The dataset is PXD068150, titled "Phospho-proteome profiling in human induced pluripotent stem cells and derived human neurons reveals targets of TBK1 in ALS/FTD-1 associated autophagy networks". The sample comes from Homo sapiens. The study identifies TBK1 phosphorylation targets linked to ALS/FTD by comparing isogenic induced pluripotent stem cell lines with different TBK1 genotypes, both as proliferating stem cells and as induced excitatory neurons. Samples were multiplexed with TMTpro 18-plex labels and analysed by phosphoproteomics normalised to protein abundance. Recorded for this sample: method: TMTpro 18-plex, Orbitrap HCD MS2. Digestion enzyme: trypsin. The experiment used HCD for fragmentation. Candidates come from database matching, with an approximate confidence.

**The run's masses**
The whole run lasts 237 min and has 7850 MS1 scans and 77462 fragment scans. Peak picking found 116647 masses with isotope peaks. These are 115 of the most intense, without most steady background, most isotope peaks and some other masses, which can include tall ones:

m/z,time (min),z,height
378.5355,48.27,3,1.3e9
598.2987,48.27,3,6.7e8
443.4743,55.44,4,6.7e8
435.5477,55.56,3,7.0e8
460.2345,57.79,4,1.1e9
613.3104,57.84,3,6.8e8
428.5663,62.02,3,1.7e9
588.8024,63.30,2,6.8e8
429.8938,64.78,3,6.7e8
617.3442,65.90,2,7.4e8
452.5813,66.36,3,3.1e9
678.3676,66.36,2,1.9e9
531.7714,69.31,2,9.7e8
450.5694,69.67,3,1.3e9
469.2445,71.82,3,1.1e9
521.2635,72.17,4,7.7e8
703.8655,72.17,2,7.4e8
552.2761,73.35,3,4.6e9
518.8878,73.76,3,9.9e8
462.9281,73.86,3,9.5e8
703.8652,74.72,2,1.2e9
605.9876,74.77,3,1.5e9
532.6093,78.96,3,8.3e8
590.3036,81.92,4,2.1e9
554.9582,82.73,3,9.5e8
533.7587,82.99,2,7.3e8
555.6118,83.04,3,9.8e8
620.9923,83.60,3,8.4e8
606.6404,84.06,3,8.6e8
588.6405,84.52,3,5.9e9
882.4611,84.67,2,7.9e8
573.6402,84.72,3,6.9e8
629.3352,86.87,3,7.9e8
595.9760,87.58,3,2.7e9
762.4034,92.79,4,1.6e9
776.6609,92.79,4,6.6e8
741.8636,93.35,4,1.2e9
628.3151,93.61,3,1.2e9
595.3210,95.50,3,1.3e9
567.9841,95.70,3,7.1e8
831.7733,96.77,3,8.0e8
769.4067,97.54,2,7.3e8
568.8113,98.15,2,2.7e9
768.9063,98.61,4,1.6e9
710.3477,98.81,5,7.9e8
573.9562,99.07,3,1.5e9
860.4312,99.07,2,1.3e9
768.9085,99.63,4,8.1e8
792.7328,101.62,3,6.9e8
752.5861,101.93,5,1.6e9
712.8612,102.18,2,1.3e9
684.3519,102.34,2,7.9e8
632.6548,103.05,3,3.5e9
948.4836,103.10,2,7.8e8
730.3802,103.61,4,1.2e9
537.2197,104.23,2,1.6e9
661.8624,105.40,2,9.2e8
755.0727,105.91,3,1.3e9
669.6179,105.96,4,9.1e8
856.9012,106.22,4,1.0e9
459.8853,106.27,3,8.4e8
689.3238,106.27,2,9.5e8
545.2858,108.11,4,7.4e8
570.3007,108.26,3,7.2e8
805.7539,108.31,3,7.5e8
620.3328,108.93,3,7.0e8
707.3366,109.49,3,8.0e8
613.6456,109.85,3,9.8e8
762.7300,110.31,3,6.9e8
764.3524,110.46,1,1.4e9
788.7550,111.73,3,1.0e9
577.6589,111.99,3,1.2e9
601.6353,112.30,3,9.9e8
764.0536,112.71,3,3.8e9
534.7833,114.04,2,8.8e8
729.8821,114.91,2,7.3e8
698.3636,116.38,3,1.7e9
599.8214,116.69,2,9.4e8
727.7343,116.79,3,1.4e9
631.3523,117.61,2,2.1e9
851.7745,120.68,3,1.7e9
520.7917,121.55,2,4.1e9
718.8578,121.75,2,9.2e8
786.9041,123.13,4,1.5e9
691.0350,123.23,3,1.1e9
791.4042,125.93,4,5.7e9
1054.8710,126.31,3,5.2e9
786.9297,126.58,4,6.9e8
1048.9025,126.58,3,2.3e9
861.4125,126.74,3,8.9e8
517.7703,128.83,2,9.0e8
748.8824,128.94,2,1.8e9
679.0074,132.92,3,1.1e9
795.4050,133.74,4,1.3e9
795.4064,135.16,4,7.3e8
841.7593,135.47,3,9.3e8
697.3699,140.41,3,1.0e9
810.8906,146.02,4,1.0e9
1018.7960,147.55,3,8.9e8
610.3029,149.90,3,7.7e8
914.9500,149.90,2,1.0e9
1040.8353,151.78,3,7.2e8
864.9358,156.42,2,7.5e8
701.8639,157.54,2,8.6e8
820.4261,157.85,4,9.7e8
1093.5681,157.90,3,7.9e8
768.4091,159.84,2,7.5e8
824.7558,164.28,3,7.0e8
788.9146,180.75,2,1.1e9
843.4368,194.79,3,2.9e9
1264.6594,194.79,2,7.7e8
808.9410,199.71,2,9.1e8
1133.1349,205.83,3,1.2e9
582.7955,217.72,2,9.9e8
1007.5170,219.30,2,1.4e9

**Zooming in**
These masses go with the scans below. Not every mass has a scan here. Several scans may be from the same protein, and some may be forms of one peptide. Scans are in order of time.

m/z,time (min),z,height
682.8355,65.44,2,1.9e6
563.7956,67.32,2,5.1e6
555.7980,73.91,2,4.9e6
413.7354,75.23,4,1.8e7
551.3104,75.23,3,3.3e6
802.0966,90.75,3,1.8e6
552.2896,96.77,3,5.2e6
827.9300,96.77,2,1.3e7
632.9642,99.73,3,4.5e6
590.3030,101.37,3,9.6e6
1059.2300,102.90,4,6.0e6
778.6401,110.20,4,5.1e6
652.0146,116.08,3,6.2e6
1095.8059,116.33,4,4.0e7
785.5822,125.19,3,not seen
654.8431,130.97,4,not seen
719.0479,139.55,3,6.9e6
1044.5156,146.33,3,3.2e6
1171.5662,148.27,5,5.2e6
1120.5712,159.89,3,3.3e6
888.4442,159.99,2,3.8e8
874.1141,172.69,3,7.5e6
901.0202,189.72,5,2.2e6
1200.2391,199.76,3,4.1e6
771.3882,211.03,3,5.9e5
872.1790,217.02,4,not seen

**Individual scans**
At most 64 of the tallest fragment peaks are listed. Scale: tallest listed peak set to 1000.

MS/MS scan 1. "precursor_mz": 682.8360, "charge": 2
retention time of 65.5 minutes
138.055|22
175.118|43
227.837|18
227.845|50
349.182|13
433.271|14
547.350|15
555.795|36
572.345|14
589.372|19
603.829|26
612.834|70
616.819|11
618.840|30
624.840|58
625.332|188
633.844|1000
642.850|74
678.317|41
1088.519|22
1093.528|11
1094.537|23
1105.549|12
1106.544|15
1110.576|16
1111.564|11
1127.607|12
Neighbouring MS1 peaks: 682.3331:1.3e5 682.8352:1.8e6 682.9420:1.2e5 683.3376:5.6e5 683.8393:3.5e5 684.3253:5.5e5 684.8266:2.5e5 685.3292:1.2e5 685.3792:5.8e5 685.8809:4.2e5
Ranked matches: {"[TMTpro]-QRPYS[Phospho]SSR": "probable"}
Source protein: Catenin delta-2 (CTNND2, Q9UQB3)
Fragment ions: {"y1": 175.118, "y3": 349.182, "b1": 433.271, "b2-NH3": 572.345, "b2": 589.372, "p-H3PO4^2": 633.844, "y6-H3PO4": 678.317}

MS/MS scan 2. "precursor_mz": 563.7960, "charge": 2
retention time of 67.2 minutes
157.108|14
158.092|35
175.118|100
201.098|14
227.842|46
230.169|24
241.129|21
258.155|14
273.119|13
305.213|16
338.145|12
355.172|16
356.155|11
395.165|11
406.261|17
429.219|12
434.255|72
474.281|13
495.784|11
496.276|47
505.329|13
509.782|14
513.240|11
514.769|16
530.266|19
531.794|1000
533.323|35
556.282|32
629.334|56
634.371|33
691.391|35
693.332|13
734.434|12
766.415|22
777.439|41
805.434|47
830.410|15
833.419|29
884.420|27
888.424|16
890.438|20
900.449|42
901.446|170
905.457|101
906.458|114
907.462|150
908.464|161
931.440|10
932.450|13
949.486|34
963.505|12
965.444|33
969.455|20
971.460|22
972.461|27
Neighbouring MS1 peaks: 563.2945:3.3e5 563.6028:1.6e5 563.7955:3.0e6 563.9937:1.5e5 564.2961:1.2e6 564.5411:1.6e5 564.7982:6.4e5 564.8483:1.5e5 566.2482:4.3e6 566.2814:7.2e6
Ranked matches: {"[TMTpro]-EVTGNM[Oxidation]R": "probable"}
Source protein: G2/mitotic-specific cyclin-B1 (CCNB1, P14635)
Fragment ions: {"y1-H2O": 157.108, "y1-NH3": 158.092, "y1": 175.118, "y2-CH4SO": 258.155, "whole tag": 305.213, "a1": 406.261, "y4-CH4SO": 429.219, "b1": 434.255, "a2": 505.329, "y5-CH4SO": 530.266, "p-CH4SO^2": 531.794, "b2": 533.323, "y6-CH4SO": 629.334, "b3": 634.371, "b4": 691.391, "y6": 693.332, "a5": 777.439, "b5": 805.434}

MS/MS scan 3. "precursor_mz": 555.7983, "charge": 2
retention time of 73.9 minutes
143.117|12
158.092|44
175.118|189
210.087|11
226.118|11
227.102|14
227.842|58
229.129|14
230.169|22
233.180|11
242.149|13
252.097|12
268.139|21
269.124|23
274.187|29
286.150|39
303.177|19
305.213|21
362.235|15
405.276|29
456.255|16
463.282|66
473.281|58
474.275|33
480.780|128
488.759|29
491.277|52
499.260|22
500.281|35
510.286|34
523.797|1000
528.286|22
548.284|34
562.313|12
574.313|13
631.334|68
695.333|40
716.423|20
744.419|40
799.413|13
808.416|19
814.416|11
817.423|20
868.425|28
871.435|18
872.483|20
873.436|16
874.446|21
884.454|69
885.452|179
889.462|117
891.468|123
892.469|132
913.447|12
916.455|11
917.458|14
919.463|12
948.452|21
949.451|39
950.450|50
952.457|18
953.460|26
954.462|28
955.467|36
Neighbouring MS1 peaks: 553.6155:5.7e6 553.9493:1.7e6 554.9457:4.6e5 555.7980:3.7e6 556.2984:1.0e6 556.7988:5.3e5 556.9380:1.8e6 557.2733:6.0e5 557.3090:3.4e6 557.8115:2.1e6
Ranked matches: {"[TMTpro]-GEM[Oxidation]GLQR": "secure"}
Source protein: Peptide-N(4)-(N-acetyl-beta-glucosaminyl)asparagine amidase (NGLY1, Q96IV0)
Fragment ions: {"y1-NH3": 158.092, "y1": 175.118, "y2-NH3": 286.150, "y2": 303.177, "whole tag": 305.213, "b1": 362.235, "y4-NH3": 456.255, "a2": 463.282, "y4": 473.281, "b2": 491.277, "p-CH4SO^2": 523.797, "b3-CH4SO": 574.313, "b4-CH4SO": 631.334, "b4": 695.333, "b5-CH4SO": 744.419, "b5": 808.416}

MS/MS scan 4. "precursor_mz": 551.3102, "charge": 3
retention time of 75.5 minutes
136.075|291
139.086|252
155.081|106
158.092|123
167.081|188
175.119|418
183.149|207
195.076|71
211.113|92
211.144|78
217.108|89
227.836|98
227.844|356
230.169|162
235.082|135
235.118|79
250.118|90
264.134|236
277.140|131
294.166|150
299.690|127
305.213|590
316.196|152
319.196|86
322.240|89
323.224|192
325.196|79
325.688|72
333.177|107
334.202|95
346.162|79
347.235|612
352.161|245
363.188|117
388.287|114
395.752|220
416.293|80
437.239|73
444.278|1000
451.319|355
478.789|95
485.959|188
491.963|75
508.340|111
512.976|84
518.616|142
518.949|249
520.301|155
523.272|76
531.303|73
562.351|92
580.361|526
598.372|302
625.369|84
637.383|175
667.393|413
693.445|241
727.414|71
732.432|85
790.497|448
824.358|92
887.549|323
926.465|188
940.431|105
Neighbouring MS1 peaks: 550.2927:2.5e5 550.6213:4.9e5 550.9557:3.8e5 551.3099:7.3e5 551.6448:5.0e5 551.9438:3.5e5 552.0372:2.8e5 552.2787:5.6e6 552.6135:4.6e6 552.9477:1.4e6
Ranked matches: {"[TMTpro]-RHS[Phospho]PPIEK[TMTpro]": "secure"}
Source protein: mRNA-decapping enzyme 1B (DCP1B, Q8IZD4)
Fragment ions: {"b2^2": 299.690, "whole tag": 305.213, "b3-H3PO4^2": 334.202, "y4^2": 395.752, "int. PPIE": 437.239, "y5^2": 444.278, "y1": 451.319, "y6-H3PO4^2": 478.789, "y2-H2O": 562.351, "y2": 580.361, "b2": 598.372, "b3-H3PO4": 667.393, "y3": 693.445, "y4": 790.497, "y5": 887.549}

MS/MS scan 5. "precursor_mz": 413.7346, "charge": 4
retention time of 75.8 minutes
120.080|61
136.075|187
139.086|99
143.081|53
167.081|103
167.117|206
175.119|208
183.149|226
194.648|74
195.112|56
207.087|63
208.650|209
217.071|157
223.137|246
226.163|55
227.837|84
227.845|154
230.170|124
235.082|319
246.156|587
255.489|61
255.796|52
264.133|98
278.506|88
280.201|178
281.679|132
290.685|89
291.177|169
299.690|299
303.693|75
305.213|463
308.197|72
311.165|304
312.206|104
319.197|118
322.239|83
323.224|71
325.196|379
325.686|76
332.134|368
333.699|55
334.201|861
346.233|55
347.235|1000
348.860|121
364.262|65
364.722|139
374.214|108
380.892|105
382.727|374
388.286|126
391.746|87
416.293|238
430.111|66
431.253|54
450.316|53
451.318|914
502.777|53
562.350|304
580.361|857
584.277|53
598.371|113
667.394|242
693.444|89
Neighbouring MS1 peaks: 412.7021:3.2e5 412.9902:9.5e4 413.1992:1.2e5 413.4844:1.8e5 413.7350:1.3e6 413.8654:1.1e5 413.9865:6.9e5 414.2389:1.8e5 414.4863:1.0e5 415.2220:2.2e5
The same neutral mass as scan 4, in a different charge state and at about the same time. Shared peaks include scan 4's b2, b2^2, y1, y2 and y3.
Ranked matches: {"[TMTpro]-RHS[Phospho]PPIEK[TMTpro]": "secure"}
Source protein: mRNA-decapping enzyme 1B (DCP1B, Q8IZD4)
Fragment ions: {"y1^2": 226.163, "b3^3": 255.796, "y2-H2O^2": 281.679, "y2^2": 290.685, "b2-NH3^2": 291.177, "b2^2": 299.690, "whole tag": 305.213, "int. PPI": 308.197, "b3-H3PO4^2": 334.201, "b4-H3PO4^2": 382.727, "b5-H3PO4^2": 431.253, "y1": 451.318, "y2-H2O": 562.350, "y2": 580.361, "b2": 598.371, "b3-H3PO4": 667.394, "y3": 693.444}

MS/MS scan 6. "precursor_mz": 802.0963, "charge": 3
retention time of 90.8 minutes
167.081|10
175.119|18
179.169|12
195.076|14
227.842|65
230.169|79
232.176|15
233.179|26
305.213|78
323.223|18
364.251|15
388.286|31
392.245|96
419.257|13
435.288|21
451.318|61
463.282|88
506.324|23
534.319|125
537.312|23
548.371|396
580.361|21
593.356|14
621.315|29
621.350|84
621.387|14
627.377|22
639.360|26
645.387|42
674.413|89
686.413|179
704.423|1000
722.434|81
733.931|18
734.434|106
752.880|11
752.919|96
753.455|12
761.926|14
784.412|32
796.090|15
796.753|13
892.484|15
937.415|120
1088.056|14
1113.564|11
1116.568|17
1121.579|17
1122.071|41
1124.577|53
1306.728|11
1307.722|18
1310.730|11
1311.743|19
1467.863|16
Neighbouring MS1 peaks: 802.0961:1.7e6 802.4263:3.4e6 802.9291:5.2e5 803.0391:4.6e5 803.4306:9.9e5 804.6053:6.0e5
Ranked matches: {"[TMTpro]-NSDGGSDPETQK[TMTpro]EK[TMTpro]": "probable"}
Source protein: WW domain-binding protein 4 (WBP4, O75554)
Fragment ions: {"whole tag": 305.213, "b1": 419.257, "y1": 451.318, "y2": 580.361, "b3": 621.315, "y5^2": 621.387, "y7^2": 734.434, "p-H2O^3": 796.090, "y11^2": 892.484, "b7": 937.415, "y7": 1467.863}

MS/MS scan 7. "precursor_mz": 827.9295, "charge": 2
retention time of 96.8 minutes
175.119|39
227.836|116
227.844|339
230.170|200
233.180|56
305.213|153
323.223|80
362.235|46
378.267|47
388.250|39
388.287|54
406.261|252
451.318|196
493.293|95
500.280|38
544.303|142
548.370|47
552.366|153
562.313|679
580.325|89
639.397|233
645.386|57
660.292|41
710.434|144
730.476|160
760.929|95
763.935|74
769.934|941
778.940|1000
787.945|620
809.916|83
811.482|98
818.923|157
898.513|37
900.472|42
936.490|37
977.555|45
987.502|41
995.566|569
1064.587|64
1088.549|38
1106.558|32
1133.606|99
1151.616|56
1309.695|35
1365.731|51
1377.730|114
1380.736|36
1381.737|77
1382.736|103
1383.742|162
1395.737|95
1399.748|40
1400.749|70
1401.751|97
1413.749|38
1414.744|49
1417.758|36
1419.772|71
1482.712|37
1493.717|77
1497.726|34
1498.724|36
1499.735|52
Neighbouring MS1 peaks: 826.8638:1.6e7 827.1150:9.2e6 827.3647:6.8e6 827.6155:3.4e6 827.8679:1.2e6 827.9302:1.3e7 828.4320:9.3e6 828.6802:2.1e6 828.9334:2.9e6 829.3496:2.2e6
Ranked matches: {"[TMTpro]-TSS[Phospho]PSTASTK[TMTpro]": "secure"}
Source protein: Adenomatous polyposis coli protein (APC, P25054)
Fragment ions: {"whole tag": 305.213, "a1": 378.267, "b1": 406.261, "y1": 451.318, "b2": 493.293, "y2": 552.366, "b3-H3PO4": 562.313, "y3": 639.397, "b3": 660.292, "y4": 710.434, "p-H3PO4^2": 778.940, "y5": 811.482, "p-H2O^2": 818.923, "y6": 898.513, "y7-H2O": 977.555, "y7": 995.566, "y8-H3PO4": 1064.587, "b9-H3PO4": 1106.558, "y9-H3PO4": 1151.616}

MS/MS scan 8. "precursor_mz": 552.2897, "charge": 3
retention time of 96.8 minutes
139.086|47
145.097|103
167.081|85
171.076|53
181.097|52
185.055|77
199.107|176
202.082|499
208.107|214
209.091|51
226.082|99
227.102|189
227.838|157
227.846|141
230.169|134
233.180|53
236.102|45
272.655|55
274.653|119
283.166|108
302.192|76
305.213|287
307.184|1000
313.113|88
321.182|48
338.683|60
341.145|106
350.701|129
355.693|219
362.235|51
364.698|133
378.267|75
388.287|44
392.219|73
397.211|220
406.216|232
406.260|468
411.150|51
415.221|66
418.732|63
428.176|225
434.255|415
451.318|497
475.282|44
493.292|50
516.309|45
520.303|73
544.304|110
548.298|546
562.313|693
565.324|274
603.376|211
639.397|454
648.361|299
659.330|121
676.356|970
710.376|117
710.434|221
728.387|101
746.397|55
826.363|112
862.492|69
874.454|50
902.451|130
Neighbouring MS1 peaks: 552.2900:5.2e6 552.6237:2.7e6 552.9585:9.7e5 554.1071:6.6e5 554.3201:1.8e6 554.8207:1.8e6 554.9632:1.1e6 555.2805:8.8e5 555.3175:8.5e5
Same neutral mass as scan 7, at another charge and at about the same time. The peaks in common include scan 7's b1, b2, y1, y3 and y4.
Ranked matches: {"[TMTpro]-TSS[Phospho]PSTASTK[TMTpro]": "probable"}
Source protein: Adenomatous polyposis coli protein (APC, P25054)
Fragment ions: {"whole tag": 305.213, "a1": 378.267, "b1": 406.260, "y1": 451.318, "b2-H2O": 475.282, "b2": 493.292, "b3-H3PO4": 562.313, "y3": 639.397, "y4": 710.434, "b5-H3PO4": 746.397, "b5-H2O": 826.363}

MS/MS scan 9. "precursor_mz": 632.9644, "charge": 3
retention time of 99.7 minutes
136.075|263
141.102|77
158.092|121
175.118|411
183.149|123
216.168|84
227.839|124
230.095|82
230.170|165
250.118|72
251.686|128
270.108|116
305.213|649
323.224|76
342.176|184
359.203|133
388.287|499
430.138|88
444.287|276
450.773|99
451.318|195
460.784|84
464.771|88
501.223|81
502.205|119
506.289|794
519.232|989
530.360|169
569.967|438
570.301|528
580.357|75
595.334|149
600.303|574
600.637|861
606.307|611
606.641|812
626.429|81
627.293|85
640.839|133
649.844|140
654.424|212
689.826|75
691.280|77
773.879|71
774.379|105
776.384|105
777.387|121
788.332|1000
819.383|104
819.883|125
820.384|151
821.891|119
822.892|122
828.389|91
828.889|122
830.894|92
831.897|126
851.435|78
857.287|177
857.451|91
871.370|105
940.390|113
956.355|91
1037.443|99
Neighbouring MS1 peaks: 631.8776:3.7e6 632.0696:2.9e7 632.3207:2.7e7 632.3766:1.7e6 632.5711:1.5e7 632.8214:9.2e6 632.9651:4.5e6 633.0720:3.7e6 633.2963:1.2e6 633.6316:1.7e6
Ranked matches: {"[TMTpro]-RPLPC[Carbamidomethyl]T[Phospho]PGDC[Carbamidomethyl]PSR": "secure"}
Source protein: E3 ubiquitin-protein ligase CBL (CBL, P22681)
Fragment ions: {"y1-NH3": 158.092, "y1": 175.118, "int. PGD": 270.108, "whole tag": 305.213, "y3-NH3": 342.176, "y3": 359.203, "int. PGDC[Carbamidomethyl]": 430.138, "b5^2": 464.771, "y4-H2O": 501.223, "y4-NH3": 502.205, "b6-H3PO4^2": 506.289, "y4": 519.232, "p-H3PO4^3": 600.303, "p-H3PO4^3+i": 600.637, "b9-H3PO4^2": 640.839, "b3-NH3": 654.424, "b9^2": 689.826, "y6": 691.280, "y7": 788.332, "y8-H3PO4": 871.370}

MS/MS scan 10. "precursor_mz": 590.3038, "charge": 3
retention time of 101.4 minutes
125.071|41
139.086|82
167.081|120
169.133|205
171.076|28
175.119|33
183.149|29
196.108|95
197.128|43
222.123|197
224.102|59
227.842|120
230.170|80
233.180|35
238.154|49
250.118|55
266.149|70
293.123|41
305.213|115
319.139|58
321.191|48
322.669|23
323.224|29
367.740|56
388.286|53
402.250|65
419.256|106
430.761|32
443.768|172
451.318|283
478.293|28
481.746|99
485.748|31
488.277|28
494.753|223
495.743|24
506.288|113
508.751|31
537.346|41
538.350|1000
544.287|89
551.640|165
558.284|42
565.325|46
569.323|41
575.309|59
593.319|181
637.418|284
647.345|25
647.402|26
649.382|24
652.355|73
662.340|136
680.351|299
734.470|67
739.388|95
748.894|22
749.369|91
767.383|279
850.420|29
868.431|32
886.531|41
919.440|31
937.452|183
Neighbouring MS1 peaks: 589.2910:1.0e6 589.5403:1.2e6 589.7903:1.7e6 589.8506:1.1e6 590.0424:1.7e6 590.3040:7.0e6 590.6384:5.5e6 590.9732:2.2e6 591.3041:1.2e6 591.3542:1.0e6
Ranked matches: {"[TMTpro]-NSSSSTS[Phospho]PVSK[TMTpro]": "secure"}
Source protein: Adenomatous polyposis coli protein (APC, P25054)
Fragment ions: {"int. PV-CO": 169.133, "int. PV": 197.128, "whole tag": 305.213, "y4^2": 367.740, "y5-H3PO4^2": 402.250, "b1": 419.256, "y1": 451.318, "a2": 478.293, "b2-H2O": 488.277, "b2": 506.288, "y2": 538.350, "a3": 565.325, "b3-H2O": 575.309, "b3": 593.319, "y3": 637.418, "a4": 652.355, "b4-H2O": 662.340, "b4": 680.351, "y4": 734.470, "a5": 739.388, "b5-H2O": 749.369, "b5": 767.383, "b6-H2O": 850.420, "b6": 868.431, "b7-H3PO4": 937.452}

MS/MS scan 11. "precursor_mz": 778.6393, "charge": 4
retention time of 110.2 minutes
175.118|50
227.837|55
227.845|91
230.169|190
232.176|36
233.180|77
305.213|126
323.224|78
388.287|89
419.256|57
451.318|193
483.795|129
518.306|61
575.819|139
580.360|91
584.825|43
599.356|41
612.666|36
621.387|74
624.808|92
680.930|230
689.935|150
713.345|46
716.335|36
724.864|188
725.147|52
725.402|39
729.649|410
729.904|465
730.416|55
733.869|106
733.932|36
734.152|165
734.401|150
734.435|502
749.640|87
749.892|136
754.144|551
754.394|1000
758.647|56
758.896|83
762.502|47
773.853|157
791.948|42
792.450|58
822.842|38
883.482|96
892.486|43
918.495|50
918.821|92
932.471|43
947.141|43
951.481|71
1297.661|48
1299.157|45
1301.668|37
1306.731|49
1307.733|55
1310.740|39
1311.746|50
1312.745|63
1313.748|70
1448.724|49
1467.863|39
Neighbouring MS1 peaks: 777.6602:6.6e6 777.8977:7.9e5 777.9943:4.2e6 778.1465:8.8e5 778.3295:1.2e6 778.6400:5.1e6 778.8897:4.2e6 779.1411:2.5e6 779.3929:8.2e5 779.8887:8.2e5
Compared with scan 6, the neutral mass is about 707.26 Da heavier. Shared peaks include scan 6's b1, y1, y2, y5^2, y7 and y7^2.
Ranked matches: {"[TMTpro]-NK[TMTpro]N[Deamidated]S[Phospho]DGGS[Phospho]DPETQK[TMTpro]EK[TMTpro]": "favoured"}
Source protein: WW domain-binding protein 4 (WBP4, O75554), if the peptide is right
Fragment ions: {"whole tag": 305.213, "b1": 419.256, "y1": 451.318, "b3^2": 483.795, "b4-H3PO4^2": 518.306, "b5-H3PO4^2": 575.819, "y2": 580.360, "y5^2": 621.387, "b5^2": 624.808, "b8-H3PO4^2": 716.335, "y7^2": 734.435, "p-H3PO4^4": 754.144, "p-H3PO4^4+i": 754.394, "b9-H3PO4^2": 773.853, "y8^2": 791.948, "y8^2+i": 792.450, "b9^2": 822.842, "y11-H3PO4^2": 883.482, "y11^2": 932.471, "y7": 1467.863}

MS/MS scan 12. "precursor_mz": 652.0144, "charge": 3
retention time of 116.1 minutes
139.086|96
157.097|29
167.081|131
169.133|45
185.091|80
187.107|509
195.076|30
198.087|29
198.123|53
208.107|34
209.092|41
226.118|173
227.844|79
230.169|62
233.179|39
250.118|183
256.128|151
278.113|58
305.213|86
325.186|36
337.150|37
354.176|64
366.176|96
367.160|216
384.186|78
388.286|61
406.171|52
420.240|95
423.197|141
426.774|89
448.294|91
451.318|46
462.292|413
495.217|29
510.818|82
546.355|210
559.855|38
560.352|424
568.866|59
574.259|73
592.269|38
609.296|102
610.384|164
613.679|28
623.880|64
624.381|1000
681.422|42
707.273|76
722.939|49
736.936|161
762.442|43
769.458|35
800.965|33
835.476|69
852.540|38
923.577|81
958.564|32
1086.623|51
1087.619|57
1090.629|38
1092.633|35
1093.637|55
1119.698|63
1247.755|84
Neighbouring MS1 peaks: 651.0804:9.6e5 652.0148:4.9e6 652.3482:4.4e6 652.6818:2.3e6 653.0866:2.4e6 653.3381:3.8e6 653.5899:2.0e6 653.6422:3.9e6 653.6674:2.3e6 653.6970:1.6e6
Ranked matches: {"[TMTpro]-DK[TMTpro]APVQPQQS[Phospho]PA": "secure"}
Source protein: 26S proteasome non-ATPase regulatory subunit 2 (PSMD2, Q13200)
Fragment ions: {"y2": 187.107, "int. QP-CO": 198.123, "int. QP": 226.118, "y3-H3PO4": 256.128, "whole tag": 305.213, "int. PVQ": 325.186, "int. QPQ": 354.176, "y4-H3PO4": 384.186, "b1": 420.240, "b2^2": 426.774, "b3^2": 462.292, "b4^2": 510.818, "b5^2": 560.352, "y6-H3PO4": 609.296, "b6^2": 624.381, "y6": 707.273, "b8^2": 736.936, "b9^2": 800.965, "b10-H3PO4^2": 835.476, "b2": 852.540, "b3": 923.577, "b5": 1119.698, "b6": 1247.755}

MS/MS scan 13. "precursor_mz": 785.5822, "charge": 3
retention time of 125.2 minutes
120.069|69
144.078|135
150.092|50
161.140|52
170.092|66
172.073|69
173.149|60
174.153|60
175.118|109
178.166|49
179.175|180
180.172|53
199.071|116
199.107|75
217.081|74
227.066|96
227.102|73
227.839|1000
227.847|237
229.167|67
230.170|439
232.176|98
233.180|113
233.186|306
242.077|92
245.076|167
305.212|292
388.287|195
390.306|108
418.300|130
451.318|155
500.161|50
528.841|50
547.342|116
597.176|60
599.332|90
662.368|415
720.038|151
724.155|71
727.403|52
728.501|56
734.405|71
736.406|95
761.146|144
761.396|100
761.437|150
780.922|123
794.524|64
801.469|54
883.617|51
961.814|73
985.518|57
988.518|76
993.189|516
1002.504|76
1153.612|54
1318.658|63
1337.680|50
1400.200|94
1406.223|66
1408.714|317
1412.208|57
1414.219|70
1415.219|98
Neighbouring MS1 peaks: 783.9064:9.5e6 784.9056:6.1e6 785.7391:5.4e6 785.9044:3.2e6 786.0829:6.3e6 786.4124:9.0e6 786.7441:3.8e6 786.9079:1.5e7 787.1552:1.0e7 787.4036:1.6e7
Ranked matches: unknown

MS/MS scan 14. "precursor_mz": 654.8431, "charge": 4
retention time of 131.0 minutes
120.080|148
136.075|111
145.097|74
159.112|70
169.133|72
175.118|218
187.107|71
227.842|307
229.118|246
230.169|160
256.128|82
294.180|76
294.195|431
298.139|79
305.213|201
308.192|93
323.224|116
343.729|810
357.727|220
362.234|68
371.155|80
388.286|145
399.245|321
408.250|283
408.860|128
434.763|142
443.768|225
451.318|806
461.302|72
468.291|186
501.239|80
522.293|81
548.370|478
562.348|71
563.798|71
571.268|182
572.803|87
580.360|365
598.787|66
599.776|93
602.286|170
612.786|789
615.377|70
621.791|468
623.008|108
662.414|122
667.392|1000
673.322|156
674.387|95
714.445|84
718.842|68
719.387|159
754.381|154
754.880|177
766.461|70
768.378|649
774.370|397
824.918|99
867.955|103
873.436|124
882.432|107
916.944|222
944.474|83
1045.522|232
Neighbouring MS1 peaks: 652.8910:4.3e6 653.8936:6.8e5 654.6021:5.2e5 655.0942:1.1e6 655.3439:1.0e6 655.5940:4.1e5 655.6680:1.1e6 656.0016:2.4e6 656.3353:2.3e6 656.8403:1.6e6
Ranked matches: {"[TMTpro]-S[Phospho]GRSPTGNTPPVIDSVSEK[TMTpro]": "uncertain", "[TMTpro]-SGRS[Phospho]PTGNTPPVIDSVSEK[TMTpro]": "outside chance", "[TMTpro]-SGRSPT[Phospho]GNTPPVIDSVSEK[TMTpro]": "outside chance"}
Source protein: Adenomatous polyposis coli protein (APC, P25054)
Fragment ions under the best match: {"int. SV-CO": 159.112, "int. SV": 187.107, "int. ID": 229.118, "int. PTG": 256.128, "b3-H3PO4^2": 294.180, "whole tag": 305.213, "y1": 451.318, "a2": 501.239, "int. PPVID": 522.293, "y2-H2O": 562.348, "b8^2": 571.268, "b9-H3PO4^2": 572.803, "y2": 580.360, "b9-H2O^2": 612.786, "b9^2": 621.791, "y3": 667.392, "b4-H3PO4": 674.387, "b11^2": 718.842, "b12-H3PO4^2": 719.387, "y4": 766.461, "b12^2": 768.378, "b13^2": 824.918, "b14^2": 882.432, "b15-H2O^2": 916.944}

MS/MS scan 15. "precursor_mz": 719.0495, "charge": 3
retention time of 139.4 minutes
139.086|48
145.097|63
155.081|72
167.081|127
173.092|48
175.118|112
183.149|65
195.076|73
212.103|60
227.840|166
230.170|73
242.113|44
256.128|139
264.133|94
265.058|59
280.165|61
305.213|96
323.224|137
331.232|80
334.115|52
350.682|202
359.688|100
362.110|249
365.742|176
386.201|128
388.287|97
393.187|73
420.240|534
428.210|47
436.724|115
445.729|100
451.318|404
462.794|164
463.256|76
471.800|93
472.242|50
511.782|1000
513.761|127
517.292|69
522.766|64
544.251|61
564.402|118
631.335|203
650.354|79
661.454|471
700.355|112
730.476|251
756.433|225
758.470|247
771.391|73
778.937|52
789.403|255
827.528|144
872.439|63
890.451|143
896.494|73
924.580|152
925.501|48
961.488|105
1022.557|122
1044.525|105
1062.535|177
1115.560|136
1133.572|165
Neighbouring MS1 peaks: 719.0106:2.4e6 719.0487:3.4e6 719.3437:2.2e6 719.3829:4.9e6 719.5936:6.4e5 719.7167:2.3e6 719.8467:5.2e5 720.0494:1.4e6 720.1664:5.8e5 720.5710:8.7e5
Ranked matches: {"[TMTpro]-DPNSATATAPPS[Phospho]PLK[TMTpro]": "secure"}
Source protein: Ras-responsive element-binding protein 1 (RREB1, Q92766)
Fragment ions: {"int. AT-CO": 145.097, "int. AT-H2O": 155.081, "int. AT": 173.092, "int. PN": 212.103, "int. PS[Phospho]": 265.058, "whole tag": 305.213, "y3^2": 331.232, "int. PPS[Phospho]": 362.110, "y4-H3PO4^2": 365.742, "b1": 420.240, "y1": 451.318, "y6-H3PO4^2": 462.794, "y5^2": 463.256, "y6^2": 511.782, "b2": 517.292, "y2": 564.402, "b3": 631.335, "y3": 661.454, "b4-H2O": 700.355, "y4-H3PO4": 730.476, "b5-H2O": 771.391, "b5": 789.403, "y5-H3PO4": 827.528, "b6-H2O": 872.439, "b6": 890.451, "y6-H3PO4": 924.580, "y5": 925.501, "b7": 961.488, "y6": 1022.557, "b8-H2O": 1044.525, "b8": 1062.535, "b9-H2O": 1115.560, "b9": 1133.572}

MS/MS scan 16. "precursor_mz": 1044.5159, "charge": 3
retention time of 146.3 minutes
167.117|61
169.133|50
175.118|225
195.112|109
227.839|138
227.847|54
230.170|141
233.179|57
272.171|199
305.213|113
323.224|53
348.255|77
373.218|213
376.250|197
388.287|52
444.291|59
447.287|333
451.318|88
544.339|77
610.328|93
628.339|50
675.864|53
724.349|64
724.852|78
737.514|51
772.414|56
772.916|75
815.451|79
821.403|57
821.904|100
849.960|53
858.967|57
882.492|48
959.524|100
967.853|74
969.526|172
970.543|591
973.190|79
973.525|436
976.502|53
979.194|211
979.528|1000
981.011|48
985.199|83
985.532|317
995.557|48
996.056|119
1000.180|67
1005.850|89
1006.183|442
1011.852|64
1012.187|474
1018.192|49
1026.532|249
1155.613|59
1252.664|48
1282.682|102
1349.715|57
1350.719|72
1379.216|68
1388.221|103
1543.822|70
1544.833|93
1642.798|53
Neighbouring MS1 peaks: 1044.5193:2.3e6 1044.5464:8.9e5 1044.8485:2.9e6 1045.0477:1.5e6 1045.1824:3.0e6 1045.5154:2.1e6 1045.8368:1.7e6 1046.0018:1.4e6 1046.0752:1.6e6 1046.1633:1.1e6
Ranked matches: {"[TMTpro]-K[TMTpro]LEESASFESLS[Phospho]PS[Phospho]SRPASPTR": "outside chance", "[TMTpro]-K[TMTpro]LEESASFESLS[Phospho]PSS[Phospho]RPASPTR": "outside chance", "[TMTpro]-K[TMTpro]LEESASFESLSPS[Phospho]S[Phospho]RPASPTR": "outside chance", "[TMTpro]-K[TMTpro]LEESASFESLS[Phospho]PSSRPAS[Phospho]PTR": "outside chance"}
Source protein: Adenomatous polyposis coli protein (APC, P25054), if the peptide is right
Fragment ions under the best match: {"y1": 175.118, "whole tag": 305.213, "y3": 373.218, "y6-H2O": 610.328, "y6": 628.339, "b1": 737.514, "b9^2": 815.451, "b10-H2O^2": 849.960, "b10^2": 858.967, "p-H3PO4^3": 1011.852}

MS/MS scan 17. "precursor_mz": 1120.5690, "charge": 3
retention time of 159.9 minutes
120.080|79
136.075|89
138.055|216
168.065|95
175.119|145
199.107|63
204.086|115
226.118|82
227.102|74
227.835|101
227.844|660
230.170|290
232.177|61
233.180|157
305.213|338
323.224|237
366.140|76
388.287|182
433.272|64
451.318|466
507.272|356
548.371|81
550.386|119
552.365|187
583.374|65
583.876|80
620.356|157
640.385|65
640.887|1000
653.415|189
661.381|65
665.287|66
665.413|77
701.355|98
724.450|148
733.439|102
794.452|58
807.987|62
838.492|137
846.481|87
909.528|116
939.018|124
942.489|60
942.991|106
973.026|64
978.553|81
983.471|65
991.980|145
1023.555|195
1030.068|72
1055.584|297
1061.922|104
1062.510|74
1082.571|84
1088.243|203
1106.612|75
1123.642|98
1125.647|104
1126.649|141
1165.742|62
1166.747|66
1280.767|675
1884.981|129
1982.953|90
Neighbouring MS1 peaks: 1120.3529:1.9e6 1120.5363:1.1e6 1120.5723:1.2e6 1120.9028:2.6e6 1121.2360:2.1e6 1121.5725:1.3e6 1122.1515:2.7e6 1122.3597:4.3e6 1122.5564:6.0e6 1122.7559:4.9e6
Ranked matches: {"[TMTpro]-SDILK[TMTpro]DPPSEANS[Phospho]IQS[Phospho]ANATTK[TMTpro]": "uncertain", "[TMTpro]-SDILK[TMTpro]DPPS[Phospho]EANSIQS[Phospho]ANATTK[TMTpro]": "uncertain"}
Source protein: RING1 and YY1-binding protein (RYBP, Q8N488)
Fragment ions under the best match: {"whole tag": 305.213, "y1": 451.318, "b2": 507.272, "y2": 552.365, "b5^2": 583.374, "b5^2+i": 583.876, "b3": 620.356, "b6^2": 640.887, "y3": 653.415, "y4": 724.450, "b4": 733.439, "y5": 838.492, "y6": 909.528, "b13-H3PO4^2": 973.026, "y7-H3PO4": 978.553, "y8-H3PO4": 1106.612, "b5": 1165.742, "b5+i": 1166.747, "b6": 1280.767}

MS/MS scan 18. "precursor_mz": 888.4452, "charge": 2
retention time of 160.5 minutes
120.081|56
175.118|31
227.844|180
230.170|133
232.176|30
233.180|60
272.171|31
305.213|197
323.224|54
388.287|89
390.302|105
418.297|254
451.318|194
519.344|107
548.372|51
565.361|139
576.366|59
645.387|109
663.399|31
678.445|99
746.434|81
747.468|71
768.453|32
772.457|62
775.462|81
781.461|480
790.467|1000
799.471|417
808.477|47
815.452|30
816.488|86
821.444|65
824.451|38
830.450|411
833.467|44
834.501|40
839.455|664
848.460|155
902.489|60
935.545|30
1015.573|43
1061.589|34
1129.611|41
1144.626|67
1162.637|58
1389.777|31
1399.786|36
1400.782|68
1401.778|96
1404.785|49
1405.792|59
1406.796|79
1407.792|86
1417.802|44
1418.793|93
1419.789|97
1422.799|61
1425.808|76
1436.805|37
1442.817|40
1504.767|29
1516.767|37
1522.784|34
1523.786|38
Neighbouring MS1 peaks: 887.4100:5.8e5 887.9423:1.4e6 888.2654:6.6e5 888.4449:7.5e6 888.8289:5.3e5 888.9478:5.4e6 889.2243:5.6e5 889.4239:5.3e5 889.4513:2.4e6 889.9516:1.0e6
Ranked matches: {"[TMTpro]-LTGS[Phospho]TSS[Phospho]LNK[TMTpro]": "favoured", "[TMTpro]-LTGST[Phospho]SS[Phospho]LNK[TMTpro]": "outside chance"}
Source protein: Exocyst complex component 1 (EXOC1, Q9NV70)
Fragment ions under the best match: {"whole tag": 305.213, "a1": 390.302, "b1": 418.297, "y1": 451.318, "b2": 519.344, "a3": 548.372, "y2": 565.361, "b3": 576.366, "b4-H3PO4": 645.387, "y3": 678.445, "b5-H3PO4": 746.434, "y4-H3PO4": 747.468, "b6-H3PO4": 833.467, "y5-H3PO4": 834.501, "p-H3PO4^2": 839.455, "y6-H3PO4": 935.545}

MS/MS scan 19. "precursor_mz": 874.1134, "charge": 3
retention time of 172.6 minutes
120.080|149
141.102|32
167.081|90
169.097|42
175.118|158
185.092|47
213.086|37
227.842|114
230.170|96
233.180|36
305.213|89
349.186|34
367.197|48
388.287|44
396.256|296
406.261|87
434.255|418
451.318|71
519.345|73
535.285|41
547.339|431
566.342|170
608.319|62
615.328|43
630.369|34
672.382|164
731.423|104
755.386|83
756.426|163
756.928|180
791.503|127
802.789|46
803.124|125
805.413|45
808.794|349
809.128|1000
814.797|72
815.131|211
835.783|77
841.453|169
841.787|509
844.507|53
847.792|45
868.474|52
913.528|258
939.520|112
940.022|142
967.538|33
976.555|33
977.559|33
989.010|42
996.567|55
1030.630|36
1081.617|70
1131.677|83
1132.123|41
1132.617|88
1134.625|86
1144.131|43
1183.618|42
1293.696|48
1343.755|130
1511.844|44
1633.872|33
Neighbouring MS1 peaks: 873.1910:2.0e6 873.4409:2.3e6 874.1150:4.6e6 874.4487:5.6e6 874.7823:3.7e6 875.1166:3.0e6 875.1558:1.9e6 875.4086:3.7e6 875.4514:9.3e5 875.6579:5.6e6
Ranked matches: {"[TMTpro]-ELPSLS[Phospho]PAPDTGLS[Phospho]PSK[TMTpro]R": "probable"}
Source protein: Phosphatidylinositol 4-kinase beta (PI4KB, Q9UBF8)
Fragment ions: {"int. PA-CO": 141.102, "int. PS-H2O": 167.081, "int. PA": 169.097, "y1": 175.118, "int. PS": 185.092, "int. PD": 213.086, "whole tag": 305.213, "y4^2": 396.256, "a1": 406.261, "b1": 434.255, "a2": 519.345, "b2": 547.339, "y8-H3PO4^2": 566.342, "y8^2": 615.328, "y10-H3PO4^2": 672.382, "b4": 731.423, "y12-H3PO4^2": 756.426, "y12-H3PO4^2+i": 756.928, "y4": 791.503, "y12^2": 805.413, "p-H3PO4^3": 841.453, "b5": 844.507, "b6-H3PO4": 913.528, "y7-H3PO4": 1030.630, "b8-H3PO4": 1081.617, "y8-H3PO4": 1131.677, "b10-H3PO4": 1293.696, "y10-H3PO4": 1343.755, "y12-H3PO4": 1511.844}

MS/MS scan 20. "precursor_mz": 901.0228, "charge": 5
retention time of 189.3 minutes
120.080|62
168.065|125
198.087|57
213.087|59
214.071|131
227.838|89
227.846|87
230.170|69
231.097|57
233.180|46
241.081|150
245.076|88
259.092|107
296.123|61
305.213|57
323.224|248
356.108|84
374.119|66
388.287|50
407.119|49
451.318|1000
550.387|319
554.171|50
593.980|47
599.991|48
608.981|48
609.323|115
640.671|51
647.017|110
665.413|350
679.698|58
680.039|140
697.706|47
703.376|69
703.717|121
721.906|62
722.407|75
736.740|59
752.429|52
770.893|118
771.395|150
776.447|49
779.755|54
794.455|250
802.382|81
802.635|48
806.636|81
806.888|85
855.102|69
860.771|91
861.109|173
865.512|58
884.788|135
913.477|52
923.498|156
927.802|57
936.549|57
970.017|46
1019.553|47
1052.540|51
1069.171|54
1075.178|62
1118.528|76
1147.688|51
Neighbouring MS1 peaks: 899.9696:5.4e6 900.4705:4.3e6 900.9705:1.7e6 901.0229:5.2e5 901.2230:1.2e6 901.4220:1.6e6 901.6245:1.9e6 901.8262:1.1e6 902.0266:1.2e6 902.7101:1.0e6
Ranked matches: no peptide assigned

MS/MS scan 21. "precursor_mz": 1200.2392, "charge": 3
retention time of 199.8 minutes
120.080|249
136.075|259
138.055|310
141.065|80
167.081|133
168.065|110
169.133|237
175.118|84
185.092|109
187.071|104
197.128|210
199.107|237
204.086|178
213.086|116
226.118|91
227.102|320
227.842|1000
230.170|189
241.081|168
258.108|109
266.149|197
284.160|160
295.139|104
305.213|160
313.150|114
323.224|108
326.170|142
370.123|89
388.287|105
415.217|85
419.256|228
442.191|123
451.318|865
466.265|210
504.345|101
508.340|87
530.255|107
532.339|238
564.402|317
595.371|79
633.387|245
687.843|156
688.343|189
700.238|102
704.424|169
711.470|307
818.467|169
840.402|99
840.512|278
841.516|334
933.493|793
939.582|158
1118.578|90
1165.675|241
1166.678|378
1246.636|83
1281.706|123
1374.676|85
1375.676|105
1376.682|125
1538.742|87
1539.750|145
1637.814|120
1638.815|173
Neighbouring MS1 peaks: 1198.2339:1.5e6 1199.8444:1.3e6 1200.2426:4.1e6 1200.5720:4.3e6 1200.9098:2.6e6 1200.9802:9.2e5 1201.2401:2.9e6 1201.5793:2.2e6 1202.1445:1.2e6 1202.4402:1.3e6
Ranked matches: {"[TMTpro]-NLTANDPSQEYVAS[Phospho]EGEEDPEVEFLK[TMTpro]": "favoured", "[TMTpro]-NLTANDPSQEY[Phospho]VASEGEEDPEVEFLK[TMTpro]": "outside chance"}
Source protein: Corepressor interacting with RBPJ 1 (CIR1, Q86X95)
Fragment ions under the best match: {"imm(F)": 120.080, "imm(Y)": 136.075, "int. PSQ-H2O": 295.139, "whole tag": 305.213, "int. PSQ": 313.150, "int. PEV": 326.170, "b1": 419.256, "int. PSQE": 442.191, "y1": 451.318, "a2": 504.345, "b2": 532.339, "y2": 564.402, "b3": 633.387, "b4": 704.424, "y3": 711.470, "b5": 818.467, "y4": 840.512, "b6": 933.493, "y5": 939.582, "y7": 1165.675, "b10": 1374.676, "b10+i": 1375.676, "b10+2i": 1376.682}

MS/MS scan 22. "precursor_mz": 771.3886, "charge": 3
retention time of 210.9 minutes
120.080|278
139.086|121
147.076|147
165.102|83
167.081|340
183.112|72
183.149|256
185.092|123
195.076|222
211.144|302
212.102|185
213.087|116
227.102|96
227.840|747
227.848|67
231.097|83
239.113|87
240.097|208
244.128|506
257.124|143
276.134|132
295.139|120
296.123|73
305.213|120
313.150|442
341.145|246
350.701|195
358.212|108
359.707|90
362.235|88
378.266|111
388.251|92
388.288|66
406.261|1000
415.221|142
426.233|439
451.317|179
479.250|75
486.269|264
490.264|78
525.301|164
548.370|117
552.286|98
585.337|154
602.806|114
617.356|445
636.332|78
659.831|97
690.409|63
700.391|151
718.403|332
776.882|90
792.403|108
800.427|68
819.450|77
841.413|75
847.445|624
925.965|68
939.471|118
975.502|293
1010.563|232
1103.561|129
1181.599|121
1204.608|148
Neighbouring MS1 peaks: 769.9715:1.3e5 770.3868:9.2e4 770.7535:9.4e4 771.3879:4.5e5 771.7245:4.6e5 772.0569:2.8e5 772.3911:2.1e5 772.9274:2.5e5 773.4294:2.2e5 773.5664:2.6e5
Ranked matches: {"[TMTpro]-TPNTEQQTPLFQVIS[Phospho]PQ": "secure"}
Source protein: mRNA-decapping enzyme 1B (DCP1B, Q8IZD4)
Fragment ions: {"imm(F)": 120.080, "y1": 147.076, "int. PL-CO": 183.149, "int. PL": 211.144, "int. PN": 212.102, "int. TE-H2O": 213.087, "y2-NH3": 227.102, "int. TE": 231.097, "y2": 244.128, "int. QQ": 257.124, "int. FQ": 276.134, "whole tag": 305.213, "y3-H3PO4": 313.150, "int. PLF": 358.212, "a1": 378.266, "b1": 406.261, "y4-H3PO4": 426.233, "int. PLFQ": 486.269, "y5-H3PO4": 525.301, "int. PLFQV": 585.337, "b3": 617.356, "a4": 690.409, "b4-H2O": 700.391, "b4": 718.403, "y7-H3PO4": 800.427, "a5": 819.450, "b5": 847.445, "b6": 975.502, "y9-H3PO4": 1010.563, "b7": 1103.561, "b8": 1204.608}

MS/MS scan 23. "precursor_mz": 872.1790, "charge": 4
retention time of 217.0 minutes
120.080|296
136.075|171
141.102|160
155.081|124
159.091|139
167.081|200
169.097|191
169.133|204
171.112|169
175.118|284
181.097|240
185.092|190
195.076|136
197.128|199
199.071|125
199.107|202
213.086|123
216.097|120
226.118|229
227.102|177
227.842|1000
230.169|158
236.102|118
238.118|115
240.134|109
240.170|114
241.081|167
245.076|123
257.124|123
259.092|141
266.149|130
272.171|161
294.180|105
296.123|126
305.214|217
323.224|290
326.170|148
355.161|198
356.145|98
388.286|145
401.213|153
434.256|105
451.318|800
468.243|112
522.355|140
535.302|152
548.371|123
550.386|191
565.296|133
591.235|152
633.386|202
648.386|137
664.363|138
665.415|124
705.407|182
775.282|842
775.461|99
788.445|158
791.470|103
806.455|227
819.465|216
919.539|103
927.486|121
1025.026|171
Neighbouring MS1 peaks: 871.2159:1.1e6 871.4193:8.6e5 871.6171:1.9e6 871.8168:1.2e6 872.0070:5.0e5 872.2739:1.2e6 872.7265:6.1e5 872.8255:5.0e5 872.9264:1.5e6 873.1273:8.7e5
Ranked matches: {"[TMTpro]-VTAGWPSEPGQGDLNPES[Phospho]PAALGQDLLEPR": "outside chance", "[TMTpro]-VTAGWPS[Phospho]EPGQGDLNPESPAALGQDLLEPR": "outside chance"}
Source protein: Ras-responsive element-binding protein 1 (RREB1, Q92766), if the peptide is right
Fragment ions under the best match: {"imm(W)": 159.091, "y1": 175.118, "y2": 272.171, "whole tag": 305.214, "y3": 401.213, "a3": 548.371, "b4": 633.386, "a5": 791.470, "b5": 819.465, "y8": 927.486}

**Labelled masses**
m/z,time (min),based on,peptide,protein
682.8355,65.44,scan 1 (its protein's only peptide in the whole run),[TMTpro]-QRPYS[Phospho]SSR,CTNND2 (rests on one peptide)
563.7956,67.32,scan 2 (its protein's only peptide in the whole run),[TMTpro]-EVTGNM[Oxidation]R,CCNB1 (rests on one peptide)
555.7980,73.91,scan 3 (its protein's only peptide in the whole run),[TMTpro]-GEM[Oxidation]GLQR,NGLY1 (rests on one peptide)
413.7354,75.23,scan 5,[TMTpro]-RHS[Phospho]PPIEK[TMTpro],DCP1B
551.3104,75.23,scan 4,[TMTpro]-RHS[Phospho]PPIEK[TMTpro],DCP1B
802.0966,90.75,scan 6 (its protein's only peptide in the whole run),[TMTpro]-NSDGGSDPETQK[TMTpro]EK[TMTpro],WBP4 (rests on one peptide)
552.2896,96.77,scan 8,[TMTpro]-TSS[Phospho]PSTASTK[TMTpro],APC
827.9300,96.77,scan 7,[TMTpro]-TSS[Phospho]PSTASTK[TMTpro],APC
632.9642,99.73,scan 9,[TMTpro]-RPLPC[Carbamidomethyl]T[Phospho]PGDC[Carbamidomethyl]PSR,CBL
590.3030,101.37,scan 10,[TMTpro]-NSSSSTS[Phospho]PVSK[TMTpro],APC
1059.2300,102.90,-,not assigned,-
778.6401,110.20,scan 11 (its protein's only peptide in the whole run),[TMTpro]-NK[TMTpro]N[Deamidated]S[Phospho]DGGS[Phospho]DPETQK[TMTpro]EK[TMTpro] (uncertain),"WBP4, if the peptide is right (rests on one peptide)"
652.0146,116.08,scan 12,[TMTpro]-DK[TMTpro]APVQPQQS[Phospho]PA,PSMD2
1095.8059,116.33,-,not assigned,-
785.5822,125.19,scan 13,not assigned,-
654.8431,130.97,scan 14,[TMTpro]-S[Phospho]GRSPTGNTPPVIDSVSEK[TMTpro] (site uncertain),APC
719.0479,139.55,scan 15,[TMTpro]-DPNSATATAPPS[Phospho]PLK[TMTpro],RREB1
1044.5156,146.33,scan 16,[TMTpro]-K[TMTpro]LEESASFESLS[Phospho]PS[Phospho]SRPASPTR (only a guess),"APC, if the peptide is right"
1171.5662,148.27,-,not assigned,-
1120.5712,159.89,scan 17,[TMTpro]-SDILK[TMTpro]DPPSEANS[Phospho]IQS[Phospho]ANATTK[TMTpro] (site uncertain),RYBP
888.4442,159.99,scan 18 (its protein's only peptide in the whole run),[TMTpro]-LTGS[Phospho]TSS[Phospho]LNK[TMTpro] (site uncertain),EXOC1 (rests on one peptide)
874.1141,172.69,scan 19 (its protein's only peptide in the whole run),[TMTpro]-ELPSLS[Phospho]PAPDTGLS[Phospho]PSK[TMTpro]R,PI4KB (rests on one peptide)
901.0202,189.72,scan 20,not assigned,-
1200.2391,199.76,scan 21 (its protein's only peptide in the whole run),[TMTpro]-NLTANDPSQEYVAS[Phospho]EGEEDPEVEFLK[TMTpro] (site uncertain),CIR1 (rests on one peptide)
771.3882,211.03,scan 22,[TMTpro]-TPNTEQQTPLFQVIS[Phospho]PQ,DCP1B
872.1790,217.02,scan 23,[TMTpro]-VTAGWPSEPGQGDLNPES[Phospho]PAALGQDLLEPR (only a guess),"RREB1, if the peptide is right"

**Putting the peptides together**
- Scans 4, 5 and 22: 2 peptides of mRNA-decapping enzyme 1B (DCP1B, Q8IZD4). These scans cover residues 281-288 and 497-513 of its 617 residues.
- Scans 7, 8, 10 and 14: 3 peptides of Adenomatous polyposis coli protein (APC, P25054). These scans cover residues 2238-2248, 2348-2357 and 2671-2689 of its 2843 residues. Scan 16 may belong here too.